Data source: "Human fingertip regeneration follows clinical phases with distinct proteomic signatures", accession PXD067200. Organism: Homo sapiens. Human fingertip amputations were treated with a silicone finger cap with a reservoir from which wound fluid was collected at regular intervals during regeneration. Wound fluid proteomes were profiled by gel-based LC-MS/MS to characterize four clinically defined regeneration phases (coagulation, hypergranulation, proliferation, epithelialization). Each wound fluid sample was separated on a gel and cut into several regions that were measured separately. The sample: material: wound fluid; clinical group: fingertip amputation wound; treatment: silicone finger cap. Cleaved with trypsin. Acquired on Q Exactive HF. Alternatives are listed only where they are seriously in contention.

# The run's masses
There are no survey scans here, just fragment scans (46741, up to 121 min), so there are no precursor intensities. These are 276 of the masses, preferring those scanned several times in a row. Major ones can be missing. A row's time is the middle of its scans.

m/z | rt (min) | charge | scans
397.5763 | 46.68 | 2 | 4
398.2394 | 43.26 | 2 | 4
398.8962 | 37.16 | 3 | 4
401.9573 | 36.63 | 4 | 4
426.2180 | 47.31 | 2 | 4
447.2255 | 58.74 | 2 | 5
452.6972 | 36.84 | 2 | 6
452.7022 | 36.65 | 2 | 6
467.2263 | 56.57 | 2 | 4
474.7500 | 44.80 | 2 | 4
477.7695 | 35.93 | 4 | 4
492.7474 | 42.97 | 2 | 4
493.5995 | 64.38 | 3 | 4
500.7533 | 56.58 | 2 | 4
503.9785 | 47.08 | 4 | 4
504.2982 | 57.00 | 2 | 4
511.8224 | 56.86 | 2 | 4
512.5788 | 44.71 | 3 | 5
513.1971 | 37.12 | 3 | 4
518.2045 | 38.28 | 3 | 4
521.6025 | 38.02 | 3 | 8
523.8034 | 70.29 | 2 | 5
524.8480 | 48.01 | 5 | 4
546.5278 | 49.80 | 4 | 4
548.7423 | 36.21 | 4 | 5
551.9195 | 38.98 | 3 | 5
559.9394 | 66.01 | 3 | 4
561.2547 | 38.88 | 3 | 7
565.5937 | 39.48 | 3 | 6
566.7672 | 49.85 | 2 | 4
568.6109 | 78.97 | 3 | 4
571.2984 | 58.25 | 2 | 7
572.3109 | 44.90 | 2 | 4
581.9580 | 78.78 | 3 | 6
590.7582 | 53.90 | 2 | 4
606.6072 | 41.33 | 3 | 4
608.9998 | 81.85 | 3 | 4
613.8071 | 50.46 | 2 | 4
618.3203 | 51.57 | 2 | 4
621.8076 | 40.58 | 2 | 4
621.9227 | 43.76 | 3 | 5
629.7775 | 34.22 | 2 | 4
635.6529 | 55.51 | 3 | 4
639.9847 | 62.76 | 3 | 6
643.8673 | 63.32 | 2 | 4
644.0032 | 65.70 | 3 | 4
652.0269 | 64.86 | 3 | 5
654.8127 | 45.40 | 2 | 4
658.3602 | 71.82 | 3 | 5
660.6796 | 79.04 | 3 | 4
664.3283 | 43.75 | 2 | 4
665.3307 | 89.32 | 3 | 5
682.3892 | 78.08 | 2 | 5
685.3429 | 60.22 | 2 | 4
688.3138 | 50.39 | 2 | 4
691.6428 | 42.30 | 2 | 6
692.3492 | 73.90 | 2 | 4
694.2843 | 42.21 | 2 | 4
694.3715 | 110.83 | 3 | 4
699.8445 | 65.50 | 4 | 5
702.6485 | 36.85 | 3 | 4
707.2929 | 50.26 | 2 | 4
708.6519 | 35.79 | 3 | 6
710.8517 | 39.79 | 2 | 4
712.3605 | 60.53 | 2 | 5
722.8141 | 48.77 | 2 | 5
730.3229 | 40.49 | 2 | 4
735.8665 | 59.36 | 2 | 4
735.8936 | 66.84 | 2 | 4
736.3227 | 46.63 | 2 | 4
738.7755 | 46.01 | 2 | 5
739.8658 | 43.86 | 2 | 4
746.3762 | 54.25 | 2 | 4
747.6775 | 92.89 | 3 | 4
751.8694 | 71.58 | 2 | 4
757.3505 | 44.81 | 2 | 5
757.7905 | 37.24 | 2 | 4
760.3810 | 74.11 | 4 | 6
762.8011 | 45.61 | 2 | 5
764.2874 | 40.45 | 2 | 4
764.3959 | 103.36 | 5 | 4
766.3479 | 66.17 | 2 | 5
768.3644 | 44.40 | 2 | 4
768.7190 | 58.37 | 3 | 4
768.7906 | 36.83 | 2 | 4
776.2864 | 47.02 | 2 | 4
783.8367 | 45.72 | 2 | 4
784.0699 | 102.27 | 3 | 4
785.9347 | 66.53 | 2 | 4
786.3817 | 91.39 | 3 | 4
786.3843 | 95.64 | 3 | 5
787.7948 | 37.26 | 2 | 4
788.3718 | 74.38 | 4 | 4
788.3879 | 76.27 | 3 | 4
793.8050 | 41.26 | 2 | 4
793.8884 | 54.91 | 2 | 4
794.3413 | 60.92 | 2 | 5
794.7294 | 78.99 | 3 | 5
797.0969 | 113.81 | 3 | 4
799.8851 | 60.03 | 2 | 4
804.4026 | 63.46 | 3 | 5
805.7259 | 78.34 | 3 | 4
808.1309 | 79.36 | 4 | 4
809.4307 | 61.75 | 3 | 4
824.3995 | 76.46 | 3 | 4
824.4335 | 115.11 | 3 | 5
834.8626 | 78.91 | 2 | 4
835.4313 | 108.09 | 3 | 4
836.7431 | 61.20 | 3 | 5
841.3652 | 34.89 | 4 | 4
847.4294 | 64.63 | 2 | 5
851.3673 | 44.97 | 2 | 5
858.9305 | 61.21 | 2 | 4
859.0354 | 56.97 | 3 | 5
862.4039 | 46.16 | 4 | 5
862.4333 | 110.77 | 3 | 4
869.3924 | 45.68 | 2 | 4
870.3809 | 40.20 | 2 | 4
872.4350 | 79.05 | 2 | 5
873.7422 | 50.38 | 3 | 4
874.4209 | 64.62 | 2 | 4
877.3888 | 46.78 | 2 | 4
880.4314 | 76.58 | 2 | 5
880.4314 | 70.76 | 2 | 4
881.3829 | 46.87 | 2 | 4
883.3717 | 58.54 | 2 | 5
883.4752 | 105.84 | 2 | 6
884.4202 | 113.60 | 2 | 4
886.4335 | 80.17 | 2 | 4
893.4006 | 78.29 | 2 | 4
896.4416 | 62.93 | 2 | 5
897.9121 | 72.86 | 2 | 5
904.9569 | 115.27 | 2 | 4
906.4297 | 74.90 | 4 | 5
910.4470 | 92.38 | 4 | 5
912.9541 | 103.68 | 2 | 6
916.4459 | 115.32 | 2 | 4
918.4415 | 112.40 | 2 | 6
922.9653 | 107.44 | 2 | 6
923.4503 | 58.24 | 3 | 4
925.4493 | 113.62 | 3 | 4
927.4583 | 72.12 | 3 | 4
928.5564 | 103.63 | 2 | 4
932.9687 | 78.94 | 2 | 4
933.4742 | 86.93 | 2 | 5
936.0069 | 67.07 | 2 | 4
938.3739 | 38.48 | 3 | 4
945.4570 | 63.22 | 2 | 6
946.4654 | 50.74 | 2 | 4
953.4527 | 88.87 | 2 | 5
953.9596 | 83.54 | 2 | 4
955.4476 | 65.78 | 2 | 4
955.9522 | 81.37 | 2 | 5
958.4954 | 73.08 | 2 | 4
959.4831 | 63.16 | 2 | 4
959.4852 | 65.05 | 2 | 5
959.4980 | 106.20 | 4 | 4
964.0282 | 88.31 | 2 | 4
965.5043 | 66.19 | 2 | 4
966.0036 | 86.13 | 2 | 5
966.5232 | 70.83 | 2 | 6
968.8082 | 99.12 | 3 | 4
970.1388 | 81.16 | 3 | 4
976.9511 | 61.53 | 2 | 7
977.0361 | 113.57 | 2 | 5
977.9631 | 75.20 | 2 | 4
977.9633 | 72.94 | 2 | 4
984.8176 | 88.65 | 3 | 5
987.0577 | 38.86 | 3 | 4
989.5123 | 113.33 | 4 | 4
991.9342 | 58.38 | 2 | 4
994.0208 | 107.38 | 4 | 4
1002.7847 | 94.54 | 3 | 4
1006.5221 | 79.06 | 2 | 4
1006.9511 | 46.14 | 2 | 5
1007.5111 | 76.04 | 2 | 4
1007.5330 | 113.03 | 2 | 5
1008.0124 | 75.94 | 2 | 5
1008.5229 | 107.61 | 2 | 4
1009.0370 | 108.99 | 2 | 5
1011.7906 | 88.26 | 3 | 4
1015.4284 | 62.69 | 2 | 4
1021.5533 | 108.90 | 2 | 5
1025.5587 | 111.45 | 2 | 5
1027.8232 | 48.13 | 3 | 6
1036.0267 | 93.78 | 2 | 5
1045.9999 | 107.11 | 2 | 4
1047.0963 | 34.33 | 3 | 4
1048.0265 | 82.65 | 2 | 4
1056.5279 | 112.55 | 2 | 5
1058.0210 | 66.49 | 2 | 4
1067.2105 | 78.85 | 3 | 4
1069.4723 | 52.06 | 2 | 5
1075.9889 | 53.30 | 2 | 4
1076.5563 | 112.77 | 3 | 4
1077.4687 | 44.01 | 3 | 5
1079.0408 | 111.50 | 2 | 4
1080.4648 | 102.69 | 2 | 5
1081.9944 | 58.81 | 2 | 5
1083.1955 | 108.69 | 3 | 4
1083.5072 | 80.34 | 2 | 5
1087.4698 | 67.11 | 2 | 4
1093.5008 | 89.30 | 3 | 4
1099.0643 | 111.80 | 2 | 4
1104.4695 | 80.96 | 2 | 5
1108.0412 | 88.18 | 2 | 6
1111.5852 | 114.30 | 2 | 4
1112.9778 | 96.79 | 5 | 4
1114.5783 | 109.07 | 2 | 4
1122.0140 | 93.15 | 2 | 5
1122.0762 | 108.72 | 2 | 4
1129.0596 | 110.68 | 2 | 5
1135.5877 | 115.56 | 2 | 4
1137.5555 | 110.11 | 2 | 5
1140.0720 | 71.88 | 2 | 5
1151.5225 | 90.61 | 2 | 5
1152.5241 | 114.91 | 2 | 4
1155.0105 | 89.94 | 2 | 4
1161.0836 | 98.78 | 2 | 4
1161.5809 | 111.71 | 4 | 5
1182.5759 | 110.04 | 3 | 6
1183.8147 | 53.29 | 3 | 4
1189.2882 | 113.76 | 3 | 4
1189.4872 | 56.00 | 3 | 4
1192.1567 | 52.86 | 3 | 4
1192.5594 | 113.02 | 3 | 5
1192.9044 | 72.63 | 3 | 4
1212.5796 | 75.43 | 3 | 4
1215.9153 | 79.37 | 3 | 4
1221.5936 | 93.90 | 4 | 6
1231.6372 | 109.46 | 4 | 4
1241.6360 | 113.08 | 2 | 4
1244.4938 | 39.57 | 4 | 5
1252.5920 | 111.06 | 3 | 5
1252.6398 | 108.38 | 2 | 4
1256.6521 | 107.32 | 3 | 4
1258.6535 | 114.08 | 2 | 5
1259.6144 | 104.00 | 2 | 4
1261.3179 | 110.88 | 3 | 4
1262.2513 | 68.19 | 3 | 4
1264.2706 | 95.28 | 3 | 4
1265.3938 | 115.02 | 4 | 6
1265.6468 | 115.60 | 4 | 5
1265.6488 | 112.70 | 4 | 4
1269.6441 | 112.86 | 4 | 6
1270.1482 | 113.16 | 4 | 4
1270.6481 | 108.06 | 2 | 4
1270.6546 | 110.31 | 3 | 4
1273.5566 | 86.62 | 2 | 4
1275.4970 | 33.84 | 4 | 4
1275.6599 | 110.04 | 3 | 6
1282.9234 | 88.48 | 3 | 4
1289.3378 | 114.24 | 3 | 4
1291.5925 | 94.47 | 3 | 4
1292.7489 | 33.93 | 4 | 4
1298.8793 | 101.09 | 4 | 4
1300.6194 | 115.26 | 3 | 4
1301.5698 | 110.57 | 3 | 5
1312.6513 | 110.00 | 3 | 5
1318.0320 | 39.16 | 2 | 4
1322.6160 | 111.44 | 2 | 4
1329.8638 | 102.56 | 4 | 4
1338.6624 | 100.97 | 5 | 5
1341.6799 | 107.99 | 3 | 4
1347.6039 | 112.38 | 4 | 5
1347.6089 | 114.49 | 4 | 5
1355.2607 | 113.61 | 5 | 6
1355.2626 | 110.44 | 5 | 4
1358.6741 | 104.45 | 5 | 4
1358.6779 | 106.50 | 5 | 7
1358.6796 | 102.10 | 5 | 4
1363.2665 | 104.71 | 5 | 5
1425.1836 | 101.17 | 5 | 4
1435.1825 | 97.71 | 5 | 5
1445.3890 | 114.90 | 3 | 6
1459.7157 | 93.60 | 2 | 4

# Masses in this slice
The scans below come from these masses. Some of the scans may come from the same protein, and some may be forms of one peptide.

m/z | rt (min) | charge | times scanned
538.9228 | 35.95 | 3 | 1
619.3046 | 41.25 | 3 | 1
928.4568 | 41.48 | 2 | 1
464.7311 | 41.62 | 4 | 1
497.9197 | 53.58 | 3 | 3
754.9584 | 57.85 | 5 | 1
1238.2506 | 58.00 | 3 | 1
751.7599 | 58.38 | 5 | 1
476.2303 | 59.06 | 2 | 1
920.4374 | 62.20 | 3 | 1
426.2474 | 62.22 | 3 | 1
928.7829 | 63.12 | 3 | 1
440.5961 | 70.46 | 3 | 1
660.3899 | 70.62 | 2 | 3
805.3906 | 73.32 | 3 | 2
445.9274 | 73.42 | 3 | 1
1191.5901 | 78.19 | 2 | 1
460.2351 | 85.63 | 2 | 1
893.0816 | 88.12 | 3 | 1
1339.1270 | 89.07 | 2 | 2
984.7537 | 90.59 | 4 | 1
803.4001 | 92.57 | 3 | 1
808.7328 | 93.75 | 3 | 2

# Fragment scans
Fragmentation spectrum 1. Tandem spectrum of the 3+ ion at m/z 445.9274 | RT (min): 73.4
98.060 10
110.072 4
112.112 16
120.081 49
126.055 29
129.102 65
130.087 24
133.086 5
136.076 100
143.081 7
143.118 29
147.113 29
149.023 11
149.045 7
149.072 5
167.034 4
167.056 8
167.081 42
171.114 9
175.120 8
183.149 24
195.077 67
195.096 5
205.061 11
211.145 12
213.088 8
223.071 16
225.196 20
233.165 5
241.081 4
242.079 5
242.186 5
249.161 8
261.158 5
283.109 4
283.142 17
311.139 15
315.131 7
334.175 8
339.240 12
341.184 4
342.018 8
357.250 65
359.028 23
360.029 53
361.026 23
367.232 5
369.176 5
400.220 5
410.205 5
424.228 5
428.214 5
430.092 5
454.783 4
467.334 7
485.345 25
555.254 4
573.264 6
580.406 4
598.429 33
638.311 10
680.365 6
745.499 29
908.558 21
ID: (ac)-QSGLYFIKPLK 75%
Source protein: Fibrinogen gamma chain (FGG, P02679), if the peptide is right
Assignments: imm(F) = 120.081 | y1-H2O = 129.102 | y1-NH3 = 130.087 | imm(Y) = 136.076 | a1 = 143.081 | y1 = 147.113 | b2-NH3 = 241.081 | y2-H2O = 242.186 | b3 = 315.131 | int GLY = 334.175 | y3-H2O = 339.240 | y3 = 357.250 | a4 = 400.220 | b4-H2O = 410.205 | b4 = 428.214 | y7++ = 454.783 | y4-H2O = 467.334 | y4 = 485.345 | b5-H2O = 573.264 | y5 = 598.429 | y6 = 745.499 | y7 = 908.558

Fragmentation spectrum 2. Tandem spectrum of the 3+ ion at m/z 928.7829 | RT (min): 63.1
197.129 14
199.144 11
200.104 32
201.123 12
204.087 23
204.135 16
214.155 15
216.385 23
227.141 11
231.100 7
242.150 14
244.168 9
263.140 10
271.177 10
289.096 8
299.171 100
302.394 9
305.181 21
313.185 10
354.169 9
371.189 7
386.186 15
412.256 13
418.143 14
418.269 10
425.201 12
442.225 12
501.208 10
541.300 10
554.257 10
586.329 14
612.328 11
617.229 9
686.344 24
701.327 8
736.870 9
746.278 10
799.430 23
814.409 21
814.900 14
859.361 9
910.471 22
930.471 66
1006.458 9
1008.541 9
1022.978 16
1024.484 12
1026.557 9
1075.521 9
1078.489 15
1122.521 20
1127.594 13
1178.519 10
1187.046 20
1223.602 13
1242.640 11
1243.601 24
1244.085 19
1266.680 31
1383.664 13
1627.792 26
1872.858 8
ID: VAQLEAQC(cam)QEPC(cam)KDTVQIH(ox)DITGK 75%
Source protein: Fibrinogen gamma chain (FGG, P02679), if the peptide is right
Assignments: int AQ = 200.104 | y4-NH3++ = 201.123 | y2 = 204.135 | int QL-CO = 214.155 | int QL = 242.150 | a3 = 271.177 | int QC(cam) = 289.096 | b3 = 299.171 | y3 = 305.181 | int AQL = 313.185 | int QLE = 371.189 | int PC(cam)K = 386.186 | b4 = 412.256 | y4 = 418.269 | b5 = 541.300 | b6 = 612.328 | y6 = 686.344 | int PC(cam)KDTV = 701.327 | y7 = 799.430 | y14++ = 814.409 | y8-NH3 = 910.471 | y9-H2O = 1008.541 | y17++ = 1022.978 | y9 = 1026.557 | y18-NH3++ = 1078.489 | y19++ = 1122.521 | y10 = 1127.594 | y20-NH3++ = 1178.519 | y20++ = 1187.046 | y11 = 1242.640 | y21++ = 1243.601 | y14 = 1627.792

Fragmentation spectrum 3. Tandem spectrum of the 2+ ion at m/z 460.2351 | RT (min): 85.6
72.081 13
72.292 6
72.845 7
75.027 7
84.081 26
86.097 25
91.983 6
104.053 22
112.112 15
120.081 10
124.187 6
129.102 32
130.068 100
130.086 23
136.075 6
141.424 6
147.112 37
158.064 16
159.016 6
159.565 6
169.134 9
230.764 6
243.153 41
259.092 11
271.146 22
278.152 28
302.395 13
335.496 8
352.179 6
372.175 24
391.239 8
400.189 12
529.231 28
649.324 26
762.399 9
ID: (+26)-MLEEIMK 90%
Source protein: Fibrinogen gamma chain (FGG, P02679)
Assignments: imm(K-NH3) = 84.081 | imm(L/I) = 86.097 | imm(M) = 104.053 | y1-H2O = 129.102 | a1 = 130.068 | y1-NH3 = 130.086 | y1 = 147.112 | b1 = 158.064 | a2 = 243.153 | int EE = 259.092 | b2 = 271.146 | y2 = 278.152 | int LEE = 372.175 | y3 = 391.239 | b3 = 400.189 | b4 = 529.231 | y5 = 649.324 | y6 = 762.399

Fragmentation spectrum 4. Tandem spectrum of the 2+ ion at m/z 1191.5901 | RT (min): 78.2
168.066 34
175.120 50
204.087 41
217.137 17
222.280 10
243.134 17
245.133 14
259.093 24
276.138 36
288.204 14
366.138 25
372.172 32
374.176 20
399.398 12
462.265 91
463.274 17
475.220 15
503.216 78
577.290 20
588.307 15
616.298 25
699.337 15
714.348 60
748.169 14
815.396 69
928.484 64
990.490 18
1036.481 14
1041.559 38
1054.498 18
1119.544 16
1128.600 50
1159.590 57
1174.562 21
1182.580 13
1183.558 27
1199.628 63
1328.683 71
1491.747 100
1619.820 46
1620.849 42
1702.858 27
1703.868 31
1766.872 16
ID: MLEEIM(ox)KYEASILTHDSSIR 99%
Source protein: Fibrinogen gamma chain (FGG, P02679)
Assignments: y1 = 175.120 | a2 = 217.137 | int LE = 243.134 | b2 = 245.133 | int EE = 259.093 | int M(ox)K = 276.138 | y2 = 288.204 | b3 = 374.176 | y4 = 462.265 | a4 = 475.220 | b4 = 503.216 | y5 = 577.290 | a5 = 588.307 | b5 = 616.298 | b6-CH4SO = 699.337 | y6 = 714.348 | y7 = 815.396 | y8 = 928.484 | b8-CH4SO = 990.490 | b8-H2O = 1036.481 | y9 = 1041.559 | b8 = 1054.498 | b9-CH4SO = 1119.544 | y10 = 1128.600 | precursor-CH4SO++ = 1159.590 | precursor-H2O++ = 1182.580 | b9 = 1183.558 | y11 = 1199.628 | y12 = 1328.683 | y13 = 1491.747 | y14 = 1619.820 | y15 = 1766.872

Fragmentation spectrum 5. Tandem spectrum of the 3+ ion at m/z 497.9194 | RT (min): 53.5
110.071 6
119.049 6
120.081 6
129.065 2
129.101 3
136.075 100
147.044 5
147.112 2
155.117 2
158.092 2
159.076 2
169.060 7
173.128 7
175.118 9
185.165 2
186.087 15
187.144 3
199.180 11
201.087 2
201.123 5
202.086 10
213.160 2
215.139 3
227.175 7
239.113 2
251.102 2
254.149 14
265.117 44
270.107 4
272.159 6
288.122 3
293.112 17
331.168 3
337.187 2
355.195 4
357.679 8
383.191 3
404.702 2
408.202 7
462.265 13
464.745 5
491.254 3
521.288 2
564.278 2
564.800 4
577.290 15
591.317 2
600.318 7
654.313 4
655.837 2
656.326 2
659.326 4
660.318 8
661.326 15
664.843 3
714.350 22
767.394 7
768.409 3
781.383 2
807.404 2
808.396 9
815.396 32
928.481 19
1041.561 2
Against scan 4, the neutral mass is about 890.43 Da lighter. Recurring here: scan 4's y1, y4, y5, y6, y7, y8 and y9.
ID: YEASILTHDSSIR 99%
Source protein: Fibrinogen gamma chain (FGG, P02679)
Assignments: imm(H) = 110.071 | imm(Y) = 136.075 | y1-NH3 = 158.092 | int AS = 159.076 | int SI-CO = 173.128 | y1 = 175.118 | int LT-CO = 187.144 | int IL-CO = 199.180 | int EA = 201.087 | int SI = 201.123 | int LT = 215.139 | int IL = 227.175 | int TH = 239.113 | int ASI-H2O = 254.149 | a2 = 265.117 | int ASI = 272.159 | b2 = 293.112 | y6++ = 357.679 | y7++ = 408.202 | y4 = 462.265 | y8++ = 464.745 | y9++ = 521.288 | y10++ = 564.800 | y5 = 577.290 | y11-H2O++ = 591.317 | y11++ = 600.318 | y12-H2O++ = 655.837 | y12-NH3++ = 656.326 | y12++ = 664.843 | y6 = 714.350 | y7 = 815.396 | y8 = 928.481 | y9 = 1041.561

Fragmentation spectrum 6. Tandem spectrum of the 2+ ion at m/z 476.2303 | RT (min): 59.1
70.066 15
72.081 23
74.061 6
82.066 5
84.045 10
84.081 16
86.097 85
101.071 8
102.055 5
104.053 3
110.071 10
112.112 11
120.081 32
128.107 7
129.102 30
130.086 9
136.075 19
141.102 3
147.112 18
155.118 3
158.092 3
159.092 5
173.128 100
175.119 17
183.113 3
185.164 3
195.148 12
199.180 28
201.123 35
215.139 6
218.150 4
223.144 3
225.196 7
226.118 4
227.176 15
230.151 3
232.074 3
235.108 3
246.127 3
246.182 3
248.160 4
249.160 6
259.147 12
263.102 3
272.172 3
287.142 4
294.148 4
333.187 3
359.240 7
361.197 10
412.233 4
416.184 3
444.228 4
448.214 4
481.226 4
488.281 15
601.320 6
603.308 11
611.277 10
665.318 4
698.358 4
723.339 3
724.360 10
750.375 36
ID: (ac)-MLEEIM(ox)K 35%
Source protein: Fibrinogen gamma chain (FGG, P02679), if the peptide is right
Assignments: imm(E-H2O) = 84.045 | imm(K-NH3) = 84.081 | imm(L/I) = 86.097 | imm(E) = 102.055 | imm(M) = 104.053 | y1-H2O = 129.102 | y1-NH3 = 130.086 | y1 = 147.112 | y2-CH4SO = 230.151 | a2 = 259.147 | b2 = 287.142 | y2 = 294.148 | b3 = 416.184 | precursor-CH4SO++ = 444.228 | y5-CH4SO = 601.320 | y5 = 665.318

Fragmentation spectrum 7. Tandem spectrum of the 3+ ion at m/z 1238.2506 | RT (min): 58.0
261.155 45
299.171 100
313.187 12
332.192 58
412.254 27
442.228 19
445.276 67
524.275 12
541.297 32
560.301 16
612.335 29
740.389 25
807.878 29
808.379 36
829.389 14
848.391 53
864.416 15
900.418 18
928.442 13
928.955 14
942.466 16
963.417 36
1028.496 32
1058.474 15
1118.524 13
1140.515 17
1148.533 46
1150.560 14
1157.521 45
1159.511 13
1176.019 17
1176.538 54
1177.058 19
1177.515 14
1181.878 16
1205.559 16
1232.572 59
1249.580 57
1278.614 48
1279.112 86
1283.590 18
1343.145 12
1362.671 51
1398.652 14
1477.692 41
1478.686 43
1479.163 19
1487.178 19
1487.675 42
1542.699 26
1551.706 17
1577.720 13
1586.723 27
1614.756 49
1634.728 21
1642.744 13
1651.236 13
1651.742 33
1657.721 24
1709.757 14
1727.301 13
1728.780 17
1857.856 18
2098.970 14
ID: VAQLEAQC(cam)QEPC(cam)KDTVQIHDITGKDC(cam)QDIANK 99%
Source protein: Fibrinogen gamma chain (FGG, P02679)
Assignments: y2 = 261.155 | b3 = 299.171 | int AQL = 313.187 | y3 = 332.192 | b4 = 412.254 | int AQLE = 442.228 | y4 = 445.276 | b5-NH3 = 524.275 | b5 = 541.297 | y5 = 560.301 | b6 = 612.335 | b7 = 740.389 | y14++ = 807.878 | y14++ M+1 = 808.379 | y7 = 848.391 | y15++ = 864.416 | b8 = 900.418 | y16++ = 928.442 | y8 = 963.417 | b19++ = 1118.524 | y10 = 1148.533 | b10 = 1157.521 | b21++ = 1232.572 | y11 = 1249.580 | y22++ = 1278.614 | y22++ M+1 = 1279.112 | y23++ = 1343.145 | y12 = 1362.671 | y24-NH3++ = 1398.652 | y13 = 1477.692 | y13 M+1 = 1478.686 | y25++ = 1487.178 | y25++ M+1 = 1487.675 | b13 = 1542.699 | y27-H2O++ = 1577.720 | y27++ = 1586.723 | y14 = 1614.756 | b28++ = 1634.728 | y28-NH3++ = 1642.744 | y28++ = 1651.236 | y28++ M+1 = 1651.742 | b14 = 1657.721 | b16 = 1857.856 | b18 = 2098.970

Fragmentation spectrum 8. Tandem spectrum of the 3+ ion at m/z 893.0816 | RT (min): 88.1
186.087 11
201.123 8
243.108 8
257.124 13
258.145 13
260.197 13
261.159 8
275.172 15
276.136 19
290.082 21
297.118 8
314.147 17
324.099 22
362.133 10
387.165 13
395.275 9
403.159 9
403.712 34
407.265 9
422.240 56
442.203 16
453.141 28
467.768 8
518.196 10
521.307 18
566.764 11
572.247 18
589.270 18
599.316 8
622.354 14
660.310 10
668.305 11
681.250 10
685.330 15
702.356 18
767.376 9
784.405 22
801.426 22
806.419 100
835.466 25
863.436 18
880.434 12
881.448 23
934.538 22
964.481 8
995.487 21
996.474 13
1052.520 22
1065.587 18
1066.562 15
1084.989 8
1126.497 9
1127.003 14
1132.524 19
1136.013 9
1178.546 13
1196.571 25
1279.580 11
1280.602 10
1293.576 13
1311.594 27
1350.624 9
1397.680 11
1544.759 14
ID: ANQQFLVYC(cam)EIDGSGNGW(ox)TVFQK 75%
Source protein: Fibrinogen gamma chain (FGG, P02679), if the peptide is right
Assignments: b2 = 186.087 | int TV = 201.123 | int NQ = 243.108 | int QQ = 257.124 | y2-NH3 = 258.145 | y4++ = 261.159 | y2 = 275.172 | int QF = 276.136 | int C(cam)E = 290.082 | b3-NH3 = 297.118 | b3 = 314.147 | int YC(cam) = 324.099 | y6-H2O++ = 403.712 | y3 = 422.240 | b4 = 442.203 | int YC(cam)E = 453.141 | y4 = 521.307 | b5-NH3 = 572.247 | b5 = 589.270 | y5 = 622.354 | b6-NH3 = 685.330 | b6 = 702.356 | b7-NH3 = 784.405 | b7 = 801.426 | y6-H2O = 806.419 | y7-H2O = 863.436 | y7 = 881.448 | b8 = 964.481 | y8 = 995.487 | y9 = 1052.520 | y11-H2O = 1178.546 | y11 = 1196.571 | y12-H2O = 1293.576 | y12 = 1311.594

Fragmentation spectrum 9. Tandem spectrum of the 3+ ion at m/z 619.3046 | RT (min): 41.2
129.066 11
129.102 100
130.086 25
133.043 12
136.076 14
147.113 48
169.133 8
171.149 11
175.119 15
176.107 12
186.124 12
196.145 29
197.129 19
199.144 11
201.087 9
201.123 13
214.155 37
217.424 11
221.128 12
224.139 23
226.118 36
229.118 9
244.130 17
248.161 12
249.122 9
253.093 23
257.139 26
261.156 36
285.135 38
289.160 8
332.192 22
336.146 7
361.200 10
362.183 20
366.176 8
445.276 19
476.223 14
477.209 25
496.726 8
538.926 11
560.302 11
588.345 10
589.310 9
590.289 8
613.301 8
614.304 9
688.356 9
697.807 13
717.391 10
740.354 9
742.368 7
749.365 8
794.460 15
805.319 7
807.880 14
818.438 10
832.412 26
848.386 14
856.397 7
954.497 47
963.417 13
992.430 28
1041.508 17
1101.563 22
Relative to scan 7, the neutral mass is about 1856.84 Da lighter. Shared peaks include scan 7's y2, y3, y4, y5, y7, y8 and y14++.
ID: QIHDITGKDC(cam)QDIANK 99%
Source protein: Fibrinogen gamma chain (FGG, P02679)
Assignments: y1-H2O = 129.102 | y1-NH3 = 130.086 | imm(C(cam)) = 133.043 | y1 = 147.113 | a2 = 214.155 | b2-H2O = 224.139 | y2-NH3 = 244.130 | y2 = 261.156 | y3 = 332.192 | b3-H2O = 361.200 | b3-NH3 = 362.183 | int IHD = 366.176 | y4 = 445.276 | b4-H2O = 476.223 | b4-NH3 = 477.209 | y5 = 560.302 | b5-H2O = 589.310 | b5-NH3 = 590.289 | precursor-H2O+++ = 613.301 | y6 = 688.356 | b12-NH3++ = 697.807 | y14++ = 807.880 | y7 = 848.386 | y8 = 963.417

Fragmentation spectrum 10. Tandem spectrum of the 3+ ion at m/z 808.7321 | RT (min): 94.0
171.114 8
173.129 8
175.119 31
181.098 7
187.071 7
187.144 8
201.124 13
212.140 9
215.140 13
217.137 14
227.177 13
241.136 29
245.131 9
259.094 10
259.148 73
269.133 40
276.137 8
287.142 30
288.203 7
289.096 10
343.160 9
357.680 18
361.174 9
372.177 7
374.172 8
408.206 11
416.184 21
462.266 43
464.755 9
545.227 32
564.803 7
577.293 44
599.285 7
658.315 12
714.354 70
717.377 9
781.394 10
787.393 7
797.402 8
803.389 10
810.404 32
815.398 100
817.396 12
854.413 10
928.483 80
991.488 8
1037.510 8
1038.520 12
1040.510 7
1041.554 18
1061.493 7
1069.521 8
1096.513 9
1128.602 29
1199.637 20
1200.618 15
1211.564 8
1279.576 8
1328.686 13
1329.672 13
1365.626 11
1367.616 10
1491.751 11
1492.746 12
Relative to scan 4, the neutral mass is about 42.01 Da heavier. The peaks in common include scan 4's y5, y6, y7, y8, y10, y11, y12 and y13. Shifted by that mass: scan 4's b2 to 287.142, b3 to 416.184, b4 to 545.227, b5 to 658.315, b8 to 1096.513.
ID: (ac)-MLEEIM(ox)KYEASILTHDSSIR 85%
Source protein: Fibrinogen gamma chain (FGG, P02679)
Assignments: int SI-CO = 173.129 | y1 = 175.119 | int LT-CO = 187.144 | int SI = 201.124 | int LT = 215.140 | int IL = 227.177 | int EE = 259.094 | a2 = 259.148 | b2-H2O = 269.133 | int M(ox)K = 276.137 | b2 = 287.142 | y2 = 288.203 | y6++ = 357.680 | int LEE = 372.177 | y7++ = 408.206 | b3 = 416.184 | y4 = 462.266 | b4 = 545.227 | y10++ = 564.803 | y5 = 577.293 | b5 = 658.315 | y6 = 714.354 | precursor-CH4SO+++ = 787.393 | y7 = 815.398 | y8 = 928.483 | y18++ = 1069.521 | b8 = 1096.513 | y10 = 1128.602 | y11 = 1199.637 | y12 = 1328.686 | y13 = 1491.751 | y13 M+1 = 1492.746

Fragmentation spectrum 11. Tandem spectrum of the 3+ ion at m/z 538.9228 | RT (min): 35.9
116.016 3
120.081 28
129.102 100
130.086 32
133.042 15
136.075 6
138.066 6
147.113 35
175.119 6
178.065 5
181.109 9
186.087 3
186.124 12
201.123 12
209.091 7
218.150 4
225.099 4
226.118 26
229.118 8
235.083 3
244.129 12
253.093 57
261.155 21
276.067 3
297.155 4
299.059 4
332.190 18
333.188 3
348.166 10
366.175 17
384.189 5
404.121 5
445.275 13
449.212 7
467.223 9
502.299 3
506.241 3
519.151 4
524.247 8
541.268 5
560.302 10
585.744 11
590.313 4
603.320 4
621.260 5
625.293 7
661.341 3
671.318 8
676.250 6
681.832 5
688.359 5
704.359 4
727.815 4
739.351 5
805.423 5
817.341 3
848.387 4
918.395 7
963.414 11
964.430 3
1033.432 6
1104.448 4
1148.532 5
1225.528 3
Against scan 9, this peptide measures about 241.15 Da lighter. The peaks in common include that scan's y1, y2, y3, y4, y5, y6, y7 and y8.
ID: HDITGKDC(cam)QDIANK 99%
Source protein: Fibrinogen gamma chain (FGG, P02679)
Assignments: y1-H2O = 129.102 | y1-NH3 = 130.086 | imm(C(cam)) = 133.042 | y1 = 147.113 | int AN = 186.087 | int GK = 186.124 | int DI-CO = 201.123 | a2 = 225.099 | int DI = 229.118 | b2-H2O = 235.083 | y2-NH3 = 244.129 | b2 = 253.093 | y2 = 261.155 | y3 = 332.190 | b3-H2O = 348.166 | b3 = 366.175 | b7++ = 384.189 | int DC(cam)Q = 404.121 | y4 = 445.275 | b4-H2O = 449.212 | b4 = 467.223 | int DC(cam)QD = 519.151 | b5 = 524.247 | y5 = 560.302 | b10++ = 585.744 | y11++ = 625.293 | y12++ = 681.832 | y6 = 688.359 | y13++ = 739.351 | y7 = 848.387 | y8 = 963.414 | y10 = 1148.532

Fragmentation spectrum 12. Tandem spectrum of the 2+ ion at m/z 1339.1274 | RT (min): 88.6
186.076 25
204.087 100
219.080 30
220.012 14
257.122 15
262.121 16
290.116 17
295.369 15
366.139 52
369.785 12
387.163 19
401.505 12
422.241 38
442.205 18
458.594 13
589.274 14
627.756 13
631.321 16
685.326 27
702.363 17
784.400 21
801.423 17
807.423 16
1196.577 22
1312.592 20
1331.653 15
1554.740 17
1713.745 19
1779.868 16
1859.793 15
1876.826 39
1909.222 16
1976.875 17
ID: ANQQFLVYC(cam)EIDGSGNGW(ox)TVFQK 35%
Source protein: Fibrinogen gamma chain (FGG, P02679), if the peptide is right
Assignments: y3 = 422.241 | b4 = 442.205 | b5 = 589.274 | b6-NH3 = 685.326 | b6 = 702.363 | b7-NH3 = 784.400 | b7 = 801.423 | y11 = 1196.577 | y15 = 1713.745 | y16-NH3 = 1859.793 | y16 = 1876.826

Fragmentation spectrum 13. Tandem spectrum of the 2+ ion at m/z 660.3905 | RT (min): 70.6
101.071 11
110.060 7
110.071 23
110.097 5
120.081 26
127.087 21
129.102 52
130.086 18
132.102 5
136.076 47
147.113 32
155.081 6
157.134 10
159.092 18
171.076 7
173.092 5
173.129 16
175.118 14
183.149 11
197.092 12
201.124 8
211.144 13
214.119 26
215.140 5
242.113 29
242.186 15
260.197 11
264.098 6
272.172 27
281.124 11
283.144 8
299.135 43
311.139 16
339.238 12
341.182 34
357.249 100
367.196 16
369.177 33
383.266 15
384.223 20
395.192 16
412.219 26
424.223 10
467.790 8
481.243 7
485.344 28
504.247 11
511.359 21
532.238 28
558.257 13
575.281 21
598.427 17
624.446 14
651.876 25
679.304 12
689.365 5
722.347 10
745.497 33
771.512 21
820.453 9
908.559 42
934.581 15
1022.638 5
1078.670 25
ID: (+26)-QSGLYFIKPLK 90%
Source protein: Fibrinogen gamma chain (FGG, P02679)
Assignments: imm(Q) = 101.071 | imm(F) = 120.081 | a1 = 127.087 | y1-H2O = 129.102 | y1-NH3 = 130.086 | imm(Y) = 136.076 | y1 = 147.113 | b1 = 155.081 | int PL-CO = 183.149 | int PL = 211.144 | a2 = 214.119 | b2 = 242.113 | y2-H2O = 242.186 | y2 = 260.197 | b3-H2O = 281.124 | int YF-CO = 283.144 | b3 = 299.135 | int YF = 311.139 | y3-H2O = 339.238 | y3 = 357.249 | a4 = 384.223 | b4-NH3 = 395.192 | b4 = 412.219 | int LYF = 424.223 | int GLYF = 481.243 | y4 = 485.344 | b5-NH3 = 558.257 | b5 = 575.281 | y5 = 598.427 | precursor-NH3++ = 651.876 | b6 = 722.347 | y6 = 745.497 | y7 = 908.559 | y9 = 1078.670

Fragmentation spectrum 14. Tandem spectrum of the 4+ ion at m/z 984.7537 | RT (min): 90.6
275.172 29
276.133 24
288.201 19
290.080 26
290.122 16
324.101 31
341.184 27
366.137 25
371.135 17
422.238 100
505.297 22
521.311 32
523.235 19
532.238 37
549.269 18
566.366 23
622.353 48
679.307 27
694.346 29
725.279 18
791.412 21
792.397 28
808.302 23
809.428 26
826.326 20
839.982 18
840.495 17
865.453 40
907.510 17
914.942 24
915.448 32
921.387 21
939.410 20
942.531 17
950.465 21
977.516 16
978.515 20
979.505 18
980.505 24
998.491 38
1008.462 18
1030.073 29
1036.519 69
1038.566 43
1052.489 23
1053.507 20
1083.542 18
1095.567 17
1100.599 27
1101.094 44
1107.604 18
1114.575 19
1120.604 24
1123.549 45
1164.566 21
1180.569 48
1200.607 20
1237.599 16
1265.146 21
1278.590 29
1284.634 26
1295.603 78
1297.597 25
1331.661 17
ID: QSGLYFIKPLKANQQFLVYC(cam)EIDGSGNGWTVFQK 90%
Source protein: Fibrinogen gamma chain (FGG, P02679)
Assignments: y2 = 275.172 | int QF = 276.133 | int C(cam)E = 290.080 | int YC(cam) = 324.101 | y3 = 422.238 | y4 = 521.311 | b5-NH3 = 532.238 | b5 = 549.269 | y5 = 622.353 | b6-NH3 = 679.307 | b7-H2O = 791.412 | b7-NH3 = 792.397 | b7 = 809.428 | y7 = 865.453 | y8 = 979.505 | precursor-NH3++++ = 980.505 | b18-NH3++ = 1030.073 | y9 = 1036.519 | b18++ = 1038.566 | y10 = 1123.549 | y11 = 1180.569 | y12-NH3 = 1278.590 | y12 = 1295.603

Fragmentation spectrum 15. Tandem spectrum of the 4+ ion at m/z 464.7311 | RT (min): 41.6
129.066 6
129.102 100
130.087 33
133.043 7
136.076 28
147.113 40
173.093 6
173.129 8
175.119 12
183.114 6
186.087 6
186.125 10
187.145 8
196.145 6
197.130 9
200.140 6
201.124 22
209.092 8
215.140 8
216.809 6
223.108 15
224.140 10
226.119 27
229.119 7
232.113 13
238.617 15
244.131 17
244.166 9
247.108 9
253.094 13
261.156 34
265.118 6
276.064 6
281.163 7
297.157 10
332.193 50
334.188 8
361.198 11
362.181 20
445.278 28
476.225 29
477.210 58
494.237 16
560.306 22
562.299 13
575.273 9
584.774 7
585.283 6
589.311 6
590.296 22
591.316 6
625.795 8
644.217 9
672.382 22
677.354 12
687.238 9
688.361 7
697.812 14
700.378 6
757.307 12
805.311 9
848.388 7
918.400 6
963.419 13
The same neutral mass as scan 9, at another charge and at about the same time. Recurring here: that scan's y1, y2, y3, y4, y5, y6, y7 and y8.
ID: QIHDITGKDC(cam)QDIANK 99%
Source protein: Fibrinogen gamma chain (FGG, P02679)
Assignments: y1-H2O = 129.102 | y1-NH3 = 130.087 | imm(C(cam)) = 133.043 | y1 = 147.113 | int AN = 186.087 | int GK = 186.125 | int IT-CO = 187.145 | int IT-H2O = 197.130 | int DI-CO = 201.124 | int IT = 215.140 | b2-H2O = 224.140 | int DI = 229.119 | b4-H2O++ = 238.617 | y2-NH3 = 244.131 | int HD = 253.094 | y2 = 261.156 | int DC(cam) = 276.064 | y3 = 332.193 | b3-H2O = 361.198 | b3-NH3 = 362.181 | y4 = 445.278 | b4-H2O = 476.225 | b4-NH3 = 477.210 | b4 = 494.237 | y5 = 560.306 | b10++ = 584.774 | b5-H2O = 589.311 | b5-NH3 = 590.296 | y6 = 688.361 | b12-NH3++ = 697.812 | y7 = 848.388 | y8 = 963.419

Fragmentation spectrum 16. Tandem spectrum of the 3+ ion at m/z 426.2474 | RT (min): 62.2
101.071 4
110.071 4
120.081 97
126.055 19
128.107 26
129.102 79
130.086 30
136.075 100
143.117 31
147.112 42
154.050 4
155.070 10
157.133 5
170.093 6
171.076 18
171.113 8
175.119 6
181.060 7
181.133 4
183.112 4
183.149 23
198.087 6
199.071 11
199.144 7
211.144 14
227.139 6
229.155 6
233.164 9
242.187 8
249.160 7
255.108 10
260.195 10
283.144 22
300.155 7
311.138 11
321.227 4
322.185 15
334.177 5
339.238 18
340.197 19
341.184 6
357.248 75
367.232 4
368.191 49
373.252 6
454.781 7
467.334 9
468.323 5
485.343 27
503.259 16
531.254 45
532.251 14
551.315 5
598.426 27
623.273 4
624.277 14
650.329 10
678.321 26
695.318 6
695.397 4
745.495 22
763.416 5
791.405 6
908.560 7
Against scan 13, this peptide measures about 43.05 Da lighter. Shared peaks include scan 13's y1, y2, y3, y4, y5, y6 and y7. Shifted by that mass: that scan's b2 to 199.071.
ID: (pyro)-QSGLYFIKPLK 99%
Source protein: Fibrinogen gamma chain (FGG, P02679)
Assignments: imm(Q) = 101.071 | imm(F) = 120.081 | y1-H2O = 129.102 | y1-NH3 = 130.086 | imm(Y) = 136.075 | int GL-CO = 143.117 | y1 = 147.112 | a2 = 171.076 | int GL = 171.113 | b2-H2O = 181.060 | int PL-CO = 183.149 | b2 = 199.071 | int PL = 211.144 | y2-H2O = 242.187 | y2 = 260.195 | int YF-CO = 283.144 | int YF = 311.138 | int GLY = 334.177 | y3-H2O = 339.238 | y3 = 357.248 | y6++ = 373.252 | y7++ = 454.781 | y4-H2O = 467.334 | y4 = 485.343 | y5 = 598.426 | y6 = 745.495 | y7 = 908.560

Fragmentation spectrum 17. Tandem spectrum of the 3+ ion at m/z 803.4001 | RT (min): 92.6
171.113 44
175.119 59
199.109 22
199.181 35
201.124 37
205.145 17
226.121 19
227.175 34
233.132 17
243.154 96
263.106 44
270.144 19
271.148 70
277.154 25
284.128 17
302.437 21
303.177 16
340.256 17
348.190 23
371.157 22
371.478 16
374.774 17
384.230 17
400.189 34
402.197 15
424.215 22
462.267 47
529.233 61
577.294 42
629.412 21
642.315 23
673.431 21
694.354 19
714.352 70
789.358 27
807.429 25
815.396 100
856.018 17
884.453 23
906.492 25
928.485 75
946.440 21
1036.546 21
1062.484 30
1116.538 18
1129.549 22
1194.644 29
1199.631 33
Against scan 4, this peptide measures about 26.01 Da heavier. Recurring here: that scan's y1, y4, y5, y6, y7, y8 and y11. Moved by the same mass: scan 4's b2 to 271.148, b3 to 400.189, b4 to 529.233, b5 to 642.315.
ID: (+26)-MLEEIM(ox)KYEASILTHDSSIR 85%
Source protein: Fibrinogen gamma chain (FGG, P02679)
Assignments: y1 = 175.119 | int IL-CO = 199.181 | int SI = 201.124 | int IL = 227.175 | a2 = 243.154 | b2 = 271.148 | b3 = 400.189 | y4 = 462.267 | b4 = 529.233 | y5 = 577.294 | b5 = 642.315 | y6 = 714.352 | b6 = 789.358 | y7 = 815.396 | y8 = 928.485 | y11 = 1199.631

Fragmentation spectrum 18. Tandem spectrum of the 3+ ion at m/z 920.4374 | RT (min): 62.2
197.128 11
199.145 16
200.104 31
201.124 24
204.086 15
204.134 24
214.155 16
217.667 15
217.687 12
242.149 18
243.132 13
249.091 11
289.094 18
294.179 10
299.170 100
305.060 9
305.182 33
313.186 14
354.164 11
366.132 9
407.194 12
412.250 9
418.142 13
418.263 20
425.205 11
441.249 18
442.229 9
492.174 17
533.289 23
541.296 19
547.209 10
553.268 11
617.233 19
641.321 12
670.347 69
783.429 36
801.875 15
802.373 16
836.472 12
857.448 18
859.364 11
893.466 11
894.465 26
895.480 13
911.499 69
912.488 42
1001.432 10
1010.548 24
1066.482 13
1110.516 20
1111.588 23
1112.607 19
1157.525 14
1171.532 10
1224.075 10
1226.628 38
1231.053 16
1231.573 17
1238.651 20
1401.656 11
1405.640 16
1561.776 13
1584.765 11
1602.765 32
Against scan 7, the neutral mass is about 953.44 Da lighter. The peaks in common include that scan's b3, b4, b5 and b10.
ID: VAQLEAQC(cam)QEPC(triox)KDTVQIHDITGK 85%
Source protein: Fibrinogen gamma chain (FGG, P02679)
Assignments: int AQ = 200.104 | y4-NH3++ = 201.124 | y2 = 204.134 | int QL-CO = 214.155 | int QL = 242.149 | int LE = 243.132 | int QC(cam) = 289.094 | b3 = 299.170 | y3 = 305.182 | int AQL = 313.186 | b4 = 412.250 | y4 = 418.263 | int AQLE = 442.229 | int PC(triox)KD = 492.174 | y5 = 533.289 | b5 = 541.296 | y6 = 670.347 | y7 = 783.429 | y14++ = 801.875 | y14++ M+1 = 802.373 | y8-H2O = 893.466 | y8-NH3 = 894.465 | y8 = 911.499 | y17-H2O++ = 1001.432 | y9 = 1010.548 | y10 = 1111.588 | b10 = 1157.525 | b20++ = 1171.532 | y11 = 1226.628 | y21++ = 1231.053 | y14-H2O = 1584.765 | y14 = 1602.765

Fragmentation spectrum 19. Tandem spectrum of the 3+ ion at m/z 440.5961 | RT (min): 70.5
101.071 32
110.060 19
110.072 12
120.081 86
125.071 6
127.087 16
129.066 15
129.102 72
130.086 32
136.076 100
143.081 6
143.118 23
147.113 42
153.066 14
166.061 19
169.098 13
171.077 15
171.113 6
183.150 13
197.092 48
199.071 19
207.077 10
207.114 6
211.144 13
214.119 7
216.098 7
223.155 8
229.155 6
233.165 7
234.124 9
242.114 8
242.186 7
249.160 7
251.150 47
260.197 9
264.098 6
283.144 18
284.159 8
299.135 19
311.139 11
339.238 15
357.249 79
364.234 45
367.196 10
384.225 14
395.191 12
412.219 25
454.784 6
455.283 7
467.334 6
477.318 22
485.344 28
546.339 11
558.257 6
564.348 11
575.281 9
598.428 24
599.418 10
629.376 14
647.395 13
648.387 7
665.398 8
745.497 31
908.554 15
ID: (+26)-QSGLYFIKPLK 50%
Source protein: Fibrinogen gamma chain (FGG, P02679), if the peptide is right
Assignments: imm(Q) = 101.071 | imm(F) = 120.081 | a1 = 127.087 | y1-H2O = 129.102 | y1-NH3 = 130.086 | imm(Y) = 136.076 | int GL-CO = 143.118 | y1 = 147.113 | int GL = 171.113 | int PL-CO = 183.150 | int PL = 211.144 | a2 = 214.119 | b2 = 242.114 | y2-H2O = 242.186 | y2 = 260.197 | int YF-CO = 283.144 | b3 = 299.135 | int YF = 311.139 | y3-H2O = 339.238 | y3 = 357.249 | a4 = 384.225 | b4-NH3 = 395.191 | b4 = 412.219 | y7++ = 454.784 | y7++ M+1 = 455.283 | y4-H2O = 467.334 | y4 = 485.344 | b5-NH3 = 558.257 | b5 = 575.281 | y5 = 598.428 | y6 = 745.497 | y7 = 908.554

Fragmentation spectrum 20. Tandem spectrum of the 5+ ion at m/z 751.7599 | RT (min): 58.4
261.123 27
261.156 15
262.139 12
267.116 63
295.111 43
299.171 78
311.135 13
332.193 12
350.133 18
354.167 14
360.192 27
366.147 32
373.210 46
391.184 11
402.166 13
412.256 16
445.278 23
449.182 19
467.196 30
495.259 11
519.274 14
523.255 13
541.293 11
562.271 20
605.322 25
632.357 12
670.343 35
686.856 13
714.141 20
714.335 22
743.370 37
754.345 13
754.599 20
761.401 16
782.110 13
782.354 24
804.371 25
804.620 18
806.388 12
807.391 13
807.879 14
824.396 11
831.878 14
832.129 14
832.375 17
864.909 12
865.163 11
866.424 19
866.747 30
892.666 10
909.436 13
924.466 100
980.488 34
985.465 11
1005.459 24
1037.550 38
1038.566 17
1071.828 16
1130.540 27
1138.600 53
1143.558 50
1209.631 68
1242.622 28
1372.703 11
ID: VAQLEAQC(cam)QEPC(cam)K(me3)DTVQIHDITGKDC(cam)QDIANK 30%
Source protein: Fibrinogen gamma chain (FGG, P02679), if the peptide is right
Assignments: y2 = 261.156 | b3 = 299.171 | y3 = 332.193 | b4 = 412.256 | y4 = 445.278 | b5 = 541.293 | y6-H2O = 670.343 | y14++ = 807.879 | y22+++ = 866.747 | y10-H2O = 1130.540

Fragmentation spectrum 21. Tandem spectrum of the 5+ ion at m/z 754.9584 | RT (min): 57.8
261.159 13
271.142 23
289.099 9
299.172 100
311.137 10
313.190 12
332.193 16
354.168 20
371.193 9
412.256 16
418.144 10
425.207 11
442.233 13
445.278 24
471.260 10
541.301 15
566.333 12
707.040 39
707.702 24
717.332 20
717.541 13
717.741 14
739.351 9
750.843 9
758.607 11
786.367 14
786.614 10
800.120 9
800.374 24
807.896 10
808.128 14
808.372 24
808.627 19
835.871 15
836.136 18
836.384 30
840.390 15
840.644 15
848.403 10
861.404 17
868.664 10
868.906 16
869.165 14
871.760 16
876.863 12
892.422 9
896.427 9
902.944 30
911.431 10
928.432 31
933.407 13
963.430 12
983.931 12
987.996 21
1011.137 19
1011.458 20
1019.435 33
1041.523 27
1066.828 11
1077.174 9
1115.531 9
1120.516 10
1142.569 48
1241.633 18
ID: VAQLEAQC(cam)QEPC(cam)K(cm)DTVQIHDITGKDC(cam)QDIANK 30%
Source protein: Fibrinogen gamma chain (FGG, P02679), if the peptide is right
Assignments: y2 = 261.159 | b3 = 299.172 | int AQL = 313.190 | y3 = 332.193 | int QLE = 371.193 | b4 = 412.256 | int C(cam)QE = 418.144 | int AQLE = 442.233 | y4 = 445.278 | b5 = 541.301 | y13++ = 739.351 | y14++ = 807.896 | y7 = 848.403 | y8 = 963.430 | y25+++ = 1011.137 | b9-NH3 = 1011.458 | y28+++ = 1120.516

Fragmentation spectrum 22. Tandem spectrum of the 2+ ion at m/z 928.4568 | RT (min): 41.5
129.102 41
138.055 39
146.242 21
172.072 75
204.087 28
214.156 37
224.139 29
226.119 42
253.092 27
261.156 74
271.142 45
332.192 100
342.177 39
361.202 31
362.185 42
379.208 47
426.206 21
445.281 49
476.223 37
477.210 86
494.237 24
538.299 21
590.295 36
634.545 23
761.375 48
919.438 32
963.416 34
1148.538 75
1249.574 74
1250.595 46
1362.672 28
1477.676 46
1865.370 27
Same neutral mass as scan 15, at another charge and at about the same time. Recurring here: scan 15's b4, y2, y3, y4 and y8.
ID: QIHDITGKDC(cam)QDIANK 99%
Source protein: Fibrinogen gamma chain (FGG, P02679)
Assignments: y1-H2O = 129.102 | a2 = 214.156 | b2-H2O = 224.139 | int HD = 253.092 | y2 = 261.156 | y3 = 332.192 | b3-H2O = 361.202 | b3-NH3 = 362.185 | b3 = 379.208 | y4 = 445.281 | b4-H2O = 476.223 | b4-NH3 = 477.210 | b4 = 494.237 | b5-NH3 = 590.295 | precursor-H2O++ = 919.438 | y8 = 963.416 | y10 = 1148.538 | y11 = 1249.574 | y12 = 1362.672 | y13 = 1477.676

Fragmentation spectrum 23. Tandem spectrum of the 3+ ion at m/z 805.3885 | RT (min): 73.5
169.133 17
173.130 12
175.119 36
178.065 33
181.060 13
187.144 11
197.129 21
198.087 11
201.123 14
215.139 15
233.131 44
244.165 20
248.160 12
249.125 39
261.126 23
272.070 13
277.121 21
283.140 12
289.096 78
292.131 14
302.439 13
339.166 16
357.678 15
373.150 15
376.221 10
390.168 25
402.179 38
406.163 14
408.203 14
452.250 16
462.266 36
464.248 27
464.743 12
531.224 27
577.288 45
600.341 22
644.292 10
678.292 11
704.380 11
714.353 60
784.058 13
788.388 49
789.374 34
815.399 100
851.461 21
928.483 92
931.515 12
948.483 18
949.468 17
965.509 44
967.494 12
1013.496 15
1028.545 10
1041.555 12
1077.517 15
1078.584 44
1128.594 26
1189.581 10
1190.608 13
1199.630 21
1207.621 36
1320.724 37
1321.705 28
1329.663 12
Relative to scan 4, the neutral mass is about 31.98 Da heavier. Recurring here: that scan's y4, y5, y6, y7, y8, y9, y10 and y11.
ID: M(ox)LEEIM(diox)KYEASILTHDSSIR 85%
Source protein: Fibrinogen gamma chain (FGG, P02679)
Assignments: y1 = 175.119 | b2-CH4SO = 197.129 | a2 = 233.131 | b2 = 261.126 | y6++ = 357.678 | b3 = 390.168 | int EIM(diox) = 406.163 | y7++ = 408.203 | y4 = 462.266 | y8++ = 464.743 | y5 = 577.288 | b11-H2O++ = 678.292 | y6 = 714.353 | precursor-CH4SO+++ = 784.058 | y7 = 815.399 | y8 = 928.483 | y16++ = 948.483 | y9 = 1041.555 | y18++ = 1077.517 | y10 = 1128.594 | y11 = 1199.630

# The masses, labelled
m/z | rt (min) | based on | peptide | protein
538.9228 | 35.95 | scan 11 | HDITGKDC(cam)QDIANK | FGG
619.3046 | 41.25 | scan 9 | QIHDITGKDC(cam)QDIANK | FGG
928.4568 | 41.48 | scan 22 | QIHDITGKDC(cam)QDIANK | FGG
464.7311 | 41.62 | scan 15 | QIHDITGKDC(cam)QDIANK | FGG
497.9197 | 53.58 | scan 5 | YEASILTHDSSIR | FGG
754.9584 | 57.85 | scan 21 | VAQLEAQC(cam)QEPC(cam)K(cm)DTVQIHDITGKDC(cam)QDIANK (only a guess) | FGG, if the peptide is right
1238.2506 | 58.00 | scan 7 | VAQLEAQC(cam)QEPC(cam)KDTVQIHDITGKDC(cam)QDIANK | FGG
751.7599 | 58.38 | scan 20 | VAQLEAQC(cam)QEPC(cam)K(me3)DTVQIHDITGKDC(cam)QDIANK (only a guess) | FGG, if the peptide is right
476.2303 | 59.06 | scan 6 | (ac)-MLEEIM(ox)K (only a guess) | FGG, if the peptide is right
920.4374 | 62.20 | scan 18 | VAQLEAQC(cam)QEPC(triox)KDTVQIHDITGK | FGG
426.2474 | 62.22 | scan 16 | (pyro)-QSGLYFIKPLK | FGG
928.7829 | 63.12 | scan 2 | VAQLEAQC(cam)QEPC(cam)KDTVQIH(ox)DITGK (uncertain) | FGG, if the peptide is right
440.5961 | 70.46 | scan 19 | (+26)-QSGLYFIKPLK (only a guess) | FGG, if the peptide is right
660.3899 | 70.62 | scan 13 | (+26)-QSGLYFIKPLK | FGG
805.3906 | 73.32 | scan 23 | M(ox)LEEIM(diox)KYEASILTHDSSIR | FGG
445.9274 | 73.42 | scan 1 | (ac)-QSGLYFIKPLK (uncertain) | FGG, if the peptide is right
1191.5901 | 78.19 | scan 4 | MLEEIM(ox)KYEASILTHDSSIR | FGG
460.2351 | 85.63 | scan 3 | (+26)-MLEEIMK | FGG
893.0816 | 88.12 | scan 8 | ANQQFLVYC(cam)EIDGSGNGW(ox)TVFQK (uncertain) | FGG, if the peptide is right
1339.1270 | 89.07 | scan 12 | ANQQFLVYC(cam)EIDGSGNGW(ox)TVFQK (only a guess) | FGG, if the peptide is right
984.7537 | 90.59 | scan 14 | QSGLYFIKPLKANQQFLVYC(cam)EIDGSGNGWTVFQK | FGG
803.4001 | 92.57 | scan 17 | (+26)-MLEEIM(ox)KYEASILTHDSSIR | FGG
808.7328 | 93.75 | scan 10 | (ac)-MLEEIM(ox)KYEASILTHDSSIR | FGG

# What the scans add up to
- Scans 3, 4, 5, 7, 9, 10, 11, 13, 14, 15, 16, 17, 18, 22 and 23: 9 peptides of Fibrinogen gamma chain (FGG, P02679). These scans cover residues 115-134, 154-185 and 189-222 of its 453 residues. Scans 1, 2, 6, 8, 12, 19, 20 and 21 may belong here too.